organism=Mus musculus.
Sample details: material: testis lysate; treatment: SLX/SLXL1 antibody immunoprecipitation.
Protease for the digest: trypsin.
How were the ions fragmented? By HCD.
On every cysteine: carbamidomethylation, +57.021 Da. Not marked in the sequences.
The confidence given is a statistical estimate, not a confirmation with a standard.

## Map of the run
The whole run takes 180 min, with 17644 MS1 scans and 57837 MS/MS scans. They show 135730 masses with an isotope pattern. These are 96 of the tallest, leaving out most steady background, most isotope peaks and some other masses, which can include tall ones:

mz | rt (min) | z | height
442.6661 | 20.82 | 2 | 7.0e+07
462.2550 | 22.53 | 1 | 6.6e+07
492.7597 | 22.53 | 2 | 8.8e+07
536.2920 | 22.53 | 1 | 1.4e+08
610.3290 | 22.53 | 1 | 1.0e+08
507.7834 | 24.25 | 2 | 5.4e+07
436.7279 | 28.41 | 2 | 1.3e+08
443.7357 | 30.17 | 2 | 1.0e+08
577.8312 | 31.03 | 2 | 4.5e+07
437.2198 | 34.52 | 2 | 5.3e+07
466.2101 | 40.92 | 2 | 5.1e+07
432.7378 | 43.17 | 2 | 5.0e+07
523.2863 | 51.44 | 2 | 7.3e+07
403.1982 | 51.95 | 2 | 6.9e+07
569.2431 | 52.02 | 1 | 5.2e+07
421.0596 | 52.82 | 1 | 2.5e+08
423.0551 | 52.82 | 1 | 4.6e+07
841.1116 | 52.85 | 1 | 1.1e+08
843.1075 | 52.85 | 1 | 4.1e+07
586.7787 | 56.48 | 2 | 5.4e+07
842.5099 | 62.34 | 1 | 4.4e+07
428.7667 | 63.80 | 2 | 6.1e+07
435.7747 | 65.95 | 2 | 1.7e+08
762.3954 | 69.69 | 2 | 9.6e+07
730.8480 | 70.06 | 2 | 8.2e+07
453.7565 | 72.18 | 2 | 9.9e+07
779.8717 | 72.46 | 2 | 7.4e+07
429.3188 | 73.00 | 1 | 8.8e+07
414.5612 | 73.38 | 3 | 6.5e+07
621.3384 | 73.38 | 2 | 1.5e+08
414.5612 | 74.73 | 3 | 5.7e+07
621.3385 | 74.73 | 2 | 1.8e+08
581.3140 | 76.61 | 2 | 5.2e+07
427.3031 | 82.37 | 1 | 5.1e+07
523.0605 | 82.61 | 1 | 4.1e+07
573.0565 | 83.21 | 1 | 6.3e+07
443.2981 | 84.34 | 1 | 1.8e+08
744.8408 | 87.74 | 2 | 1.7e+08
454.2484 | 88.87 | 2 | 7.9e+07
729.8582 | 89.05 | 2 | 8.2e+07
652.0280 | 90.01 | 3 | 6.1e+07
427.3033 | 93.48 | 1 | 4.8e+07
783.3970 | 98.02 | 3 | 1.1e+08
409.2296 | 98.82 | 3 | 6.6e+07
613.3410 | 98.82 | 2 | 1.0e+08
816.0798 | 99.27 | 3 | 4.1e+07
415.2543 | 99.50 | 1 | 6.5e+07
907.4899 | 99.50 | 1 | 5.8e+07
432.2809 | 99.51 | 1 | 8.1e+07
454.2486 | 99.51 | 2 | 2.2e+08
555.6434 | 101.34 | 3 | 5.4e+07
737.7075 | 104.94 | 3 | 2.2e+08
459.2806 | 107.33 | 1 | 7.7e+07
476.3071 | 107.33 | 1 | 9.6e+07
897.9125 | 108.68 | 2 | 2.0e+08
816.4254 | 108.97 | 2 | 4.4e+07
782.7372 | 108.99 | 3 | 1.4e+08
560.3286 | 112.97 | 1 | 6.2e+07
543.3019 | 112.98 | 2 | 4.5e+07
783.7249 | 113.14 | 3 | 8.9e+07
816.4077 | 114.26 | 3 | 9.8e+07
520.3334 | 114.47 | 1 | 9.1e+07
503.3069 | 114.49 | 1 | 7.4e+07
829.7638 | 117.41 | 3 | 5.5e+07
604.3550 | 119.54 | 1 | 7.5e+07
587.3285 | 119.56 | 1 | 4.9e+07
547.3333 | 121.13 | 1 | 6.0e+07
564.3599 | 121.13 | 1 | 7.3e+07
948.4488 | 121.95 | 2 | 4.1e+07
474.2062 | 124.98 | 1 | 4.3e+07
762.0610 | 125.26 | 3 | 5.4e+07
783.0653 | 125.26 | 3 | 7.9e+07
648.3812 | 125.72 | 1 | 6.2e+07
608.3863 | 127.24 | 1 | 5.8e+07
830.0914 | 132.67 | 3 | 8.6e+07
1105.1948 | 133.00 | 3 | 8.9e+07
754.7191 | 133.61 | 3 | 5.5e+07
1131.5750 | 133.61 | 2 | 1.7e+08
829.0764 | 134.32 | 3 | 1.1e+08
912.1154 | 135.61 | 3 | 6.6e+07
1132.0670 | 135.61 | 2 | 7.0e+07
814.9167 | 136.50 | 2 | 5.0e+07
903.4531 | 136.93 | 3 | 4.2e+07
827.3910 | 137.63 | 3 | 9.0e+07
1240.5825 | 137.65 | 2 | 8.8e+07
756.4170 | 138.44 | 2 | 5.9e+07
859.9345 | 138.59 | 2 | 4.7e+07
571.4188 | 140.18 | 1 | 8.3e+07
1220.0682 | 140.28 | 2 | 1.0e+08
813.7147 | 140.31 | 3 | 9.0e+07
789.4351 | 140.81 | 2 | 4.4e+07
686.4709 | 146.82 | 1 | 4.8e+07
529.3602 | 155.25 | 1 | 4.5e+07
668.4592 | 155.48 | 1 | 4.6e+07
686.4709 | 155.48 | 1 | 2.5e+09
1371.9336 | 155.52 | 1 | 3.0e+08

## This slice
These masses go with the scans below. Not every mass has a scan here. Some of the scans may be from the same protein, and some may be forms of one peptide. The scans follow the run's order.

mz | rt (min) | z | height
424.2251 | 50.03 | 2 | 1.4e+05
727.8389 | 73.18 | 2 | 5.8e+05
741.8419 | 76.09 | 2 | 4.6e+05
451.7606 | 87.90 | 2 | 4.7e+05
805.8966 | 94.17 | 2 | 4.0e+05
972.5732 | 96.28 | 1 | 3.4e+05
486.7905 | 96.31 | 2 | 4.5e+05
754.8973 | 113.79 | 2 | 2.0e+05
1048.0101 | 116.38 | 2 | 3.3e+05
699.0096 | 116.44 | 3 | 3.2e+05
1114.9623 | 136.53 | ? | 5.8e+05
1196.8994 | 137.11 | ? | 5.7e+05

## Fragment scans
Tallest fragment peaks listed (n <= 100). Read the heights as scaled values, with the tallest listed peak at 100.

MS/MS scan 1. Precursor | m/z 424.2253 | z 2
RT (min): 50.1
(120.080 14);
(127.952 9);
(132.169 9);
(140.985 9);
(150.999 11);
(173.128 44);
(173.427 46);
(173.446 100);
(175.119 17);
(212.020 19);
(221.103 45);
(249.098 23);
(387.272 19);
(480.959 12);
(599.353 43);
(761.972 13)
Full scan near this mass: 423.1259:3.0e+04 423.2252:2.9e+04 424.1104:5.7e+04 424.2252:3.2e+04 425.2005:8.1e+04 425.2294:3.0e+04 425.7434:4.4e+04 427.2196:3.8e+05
Ion assignments:
- 175.119: y1 +R
- 387.272: y3 +LV
- 599.353: y5 +PD
- 249.098: b2 +(pyro)-QH
- 221.103: a2
Leading candidate: (pyro)-QHPDLVR
Match confidence: 90%

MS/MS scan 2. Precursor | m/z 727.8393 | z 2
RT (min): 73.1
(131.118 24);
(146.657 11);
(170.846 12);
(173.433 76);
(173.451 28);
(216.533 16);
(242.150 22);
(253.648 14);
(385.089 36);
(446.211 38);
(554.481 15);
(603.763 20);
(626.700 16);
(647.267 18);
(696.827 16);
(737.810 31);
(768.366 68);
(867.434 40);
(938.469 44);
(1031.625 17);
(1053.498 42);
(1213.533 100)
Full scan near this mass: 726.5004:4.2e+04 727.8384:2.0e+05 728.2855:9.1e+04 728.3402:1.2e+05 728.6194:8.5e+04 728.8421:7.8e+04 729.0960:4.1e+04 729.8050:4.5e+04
Ion assignments:
- 768.366: y7
- 867.434: y8 +V
- 938.469: y9 +A
- 1053.498: y10 +D
- 1213.533: y11 +C
- 242.150: b2 +LQ
Leading candidate: LQCDAVNSAFSSR
Match confidence: 90%

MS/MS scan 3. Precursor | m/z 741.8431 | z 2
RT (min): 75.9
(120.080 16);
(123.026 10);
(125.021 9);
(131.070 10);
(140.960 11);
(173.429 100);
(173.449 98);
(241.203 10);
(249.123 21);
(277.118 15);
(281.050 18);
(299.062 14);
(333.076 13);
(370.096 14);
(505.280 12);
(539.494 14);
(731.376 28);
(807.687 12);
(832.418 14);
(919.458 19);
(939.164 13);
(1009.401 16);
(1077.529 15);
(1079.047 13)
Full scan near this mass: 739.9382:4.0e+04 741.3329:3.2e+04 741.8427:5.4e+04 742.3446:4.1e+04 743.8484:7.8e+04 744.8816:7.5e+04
Ion assignments:
- 505.280: y4
- 731.376: y6 +PE
- 832.418: y7 +T
- 919.458: y8 +S
- 1077.529: y10 +SA
- 277.118: b2 +FE
- 249.123: a2
- 120.080: immonium F
Leading candidate: FEESASTPETWAK
Match confidence: 99%

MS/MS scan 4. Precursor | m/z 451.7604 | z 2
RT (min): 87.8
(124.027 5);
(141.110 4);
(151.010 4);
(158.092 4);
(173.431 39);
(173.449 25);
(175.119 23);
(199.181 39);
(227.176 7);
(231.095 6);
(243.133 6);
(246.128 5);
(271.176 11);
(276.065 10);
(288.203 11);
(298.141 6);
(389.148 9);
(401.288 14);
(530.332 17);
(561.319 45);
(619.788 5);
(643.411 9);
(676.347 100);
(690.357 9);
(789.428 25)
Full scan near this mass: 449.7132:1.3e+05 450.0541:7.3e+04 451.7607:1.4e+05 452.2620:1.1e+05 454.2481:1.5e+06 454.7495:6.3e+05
Ion assignments:
- 175.119: y1 +R
- 288.203: y2 +L
- 401.288: y3 +I
- 561.319: y4 +C
- 676.347: y5 +D
- 789.428: y6 +I
- 227.176: b2 +LI
- 158.092: y1-NH3
- 271.176: y2-NH3
- 199.181: a2
- 276.065: int. DC
- 389.148: int. IDC
Leading candidate: LIDCILR
Match confidence: 99%

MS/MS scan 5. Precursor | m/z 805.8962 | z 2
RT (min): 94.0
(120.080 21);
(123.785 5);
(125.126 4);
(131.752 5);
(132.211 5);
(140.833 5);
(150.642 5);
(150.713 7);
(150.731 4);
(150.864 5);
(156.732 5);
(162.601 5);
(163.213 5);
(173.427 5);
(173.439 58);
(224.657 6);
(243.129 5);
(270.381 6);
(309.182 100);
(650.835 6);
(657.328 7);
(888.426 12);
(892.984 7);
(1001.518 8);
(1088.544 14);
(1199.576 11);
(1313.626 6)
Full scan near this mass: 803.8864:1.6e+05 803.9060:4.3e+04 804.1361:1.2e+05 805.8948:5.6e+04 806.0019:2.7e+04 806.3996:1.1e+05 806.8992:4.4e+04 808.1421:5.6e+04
Ion assignments:
- 888.426: y7
- 1001.518: y8 +I
- 1088.544: y9 +S
- 1313.626: y11 +PQ
- 657.328: y11++
- 1199.576: y10-NH3
Leading candidate: EPAPQSIDVCELPR
Match confidence: 90%

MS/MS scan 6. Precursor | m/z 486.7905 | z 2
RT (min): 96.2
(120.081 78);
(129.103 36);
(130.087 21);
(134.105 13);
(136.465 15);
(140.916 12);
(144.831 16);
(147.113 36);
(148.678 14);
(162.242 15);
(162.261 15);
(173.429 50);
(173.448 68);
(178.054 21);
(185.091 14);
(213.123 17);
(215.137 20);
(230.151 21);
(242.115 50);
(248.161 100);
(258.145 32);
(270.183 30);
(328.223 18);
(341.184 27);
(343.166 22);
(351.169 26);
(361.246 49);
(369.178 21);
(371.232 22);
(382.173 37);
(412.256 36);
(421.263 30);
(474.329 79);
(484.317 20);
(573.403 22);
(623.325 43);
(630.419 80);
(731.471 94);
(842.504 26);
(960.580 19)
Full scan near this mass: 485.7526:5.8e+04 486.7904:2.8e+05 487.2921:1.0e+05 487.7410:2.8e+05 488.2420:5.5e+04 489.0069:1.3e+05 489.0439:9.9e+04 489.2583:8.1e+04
Ion assignments:
- 147.113: y1 +K
- 248.161: y2 +T
- 361.246: y3 +L
- 474.329: y4 +L
- 573.403: y5 +V
- 630.419: y6 +G
- 731.471: y7 +T
- 242.115: b2 +(ac)-AQ
- 343.166: b3 +T
- 129.103: y1-H2O
- 130.087: y1-NH3
- 230.151: y2-H2O
- 842.504: y8-NH3
- 421.263: y8-H2O++
- 382.173: b4-H2O
- 258.145: int. TGV
- 270.183: int. GVL
- 328.223: int. LLT
- 371.232: int. TGVL
Leading candidate: (ac)-AQTGVLLTK
Match confidence: 99%

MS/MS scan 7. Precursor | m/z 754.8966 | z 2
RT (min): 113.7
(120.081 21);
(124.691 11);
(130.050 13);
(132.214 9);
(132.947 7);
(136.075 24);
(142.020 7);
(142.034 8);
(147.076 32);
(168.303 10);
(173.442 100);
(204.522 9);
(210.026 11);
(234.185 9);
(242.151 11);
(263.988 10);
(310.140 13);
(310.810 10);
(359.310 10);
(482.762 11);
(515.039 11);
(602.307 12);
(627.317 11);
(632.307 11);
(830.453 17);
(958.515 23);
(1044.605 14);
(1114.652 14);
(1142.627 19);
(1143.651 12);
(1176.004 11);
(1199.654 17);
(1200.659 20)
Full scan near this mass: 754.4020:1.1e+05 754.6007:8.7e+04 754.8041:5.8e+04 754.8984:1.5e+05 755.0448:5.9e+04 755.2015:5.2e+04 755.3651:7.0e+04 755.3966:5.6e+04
Ion assignments:
- 147.076: y1 +Q
- 310.140: y2 +Y
- 830.453: b7
- 958.515: b8 +Q
- 1142.627: b10 +LA
- 1199.654: b11 +G
- 130.050: y1-NH3
- 242.151: int. LAG
- 136.075: immonium Y
- 1200.659: b11 iso1
Leading candidate: NRYPSVLQLAGYQ
Match confidence: 90%

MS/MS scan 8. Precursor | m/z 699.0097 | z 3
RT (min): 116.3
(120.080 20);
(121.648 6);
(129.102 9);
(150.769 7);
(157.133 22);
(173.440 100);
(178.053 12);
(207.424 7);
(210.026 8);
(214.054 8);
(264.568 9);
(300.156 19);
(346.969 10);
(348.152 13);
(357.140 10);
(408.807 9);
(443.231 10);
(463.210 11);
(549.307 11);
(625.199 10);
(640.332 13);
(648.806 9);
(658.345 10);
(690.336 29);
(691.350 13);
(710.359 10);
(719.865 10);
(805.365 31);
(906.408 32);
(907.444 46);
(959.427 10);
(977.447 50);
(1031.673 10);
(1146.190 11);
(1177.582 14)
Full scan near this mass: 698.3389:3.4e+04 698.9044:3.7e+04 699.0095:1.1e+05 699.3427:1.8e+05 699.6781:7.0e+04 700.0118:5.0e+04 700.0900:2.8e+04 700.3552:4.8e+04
Ion assignments:
- 463.210: y3 +QCR
- 690.336: y5 +NL
- 805.365: y6 +D
- 906.408: y7 +T
- 977.447: y8 +A
- 1177.582: y10 +SI
- 300.156: b3 +ALD
- 658.345: b7
- 959.427: y8-H2O
- 640.332: b7-H2O
- 157.133: a2
Leading candidate: ALDATSVPYSIATDNLQCR
Match confidence: 90%

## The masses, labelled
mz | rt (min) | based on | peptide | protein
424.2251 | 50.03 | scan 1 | (pyro)-QHPDLVR | Tekt4
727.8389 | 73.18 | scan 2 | LQCDAVNSAFSSR | Tekt4
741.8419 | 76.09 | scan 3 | FEESASTPETWAK | Tekt4
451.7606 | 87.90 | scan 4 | LIDCILR | Tekt4
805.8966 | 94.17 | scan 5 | EPAPQSIDVCELPR | Tekt4
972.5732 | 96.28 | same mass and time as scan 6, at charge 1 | (ac)-AQTGVLLTK | Tekt4
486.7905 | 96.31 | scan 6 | (ac)-AQTGVLLTK | Tekt4
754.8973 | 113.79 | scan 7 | NRYPSVLQLAGYQ | Tekt4
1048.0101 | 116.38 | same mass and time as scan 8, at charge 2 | ALDATSVPYSIATDNLQCR | Tekt4
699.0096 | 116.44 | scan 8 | ALDATSVPYSIATDNLQCR | Tekt4
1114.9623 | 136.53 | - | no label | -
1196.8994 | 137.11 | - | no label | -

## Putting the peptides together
- Scans 1, 2, 3, 4, 5, 6, 7 and 8: 8 peptides of Tektin-4 (Tekt4, Q149S1). These scans cover residues 2-24, 141-159, 163-169, 247-259, 281-287, 295-307 and 435-447 of its 447 residues.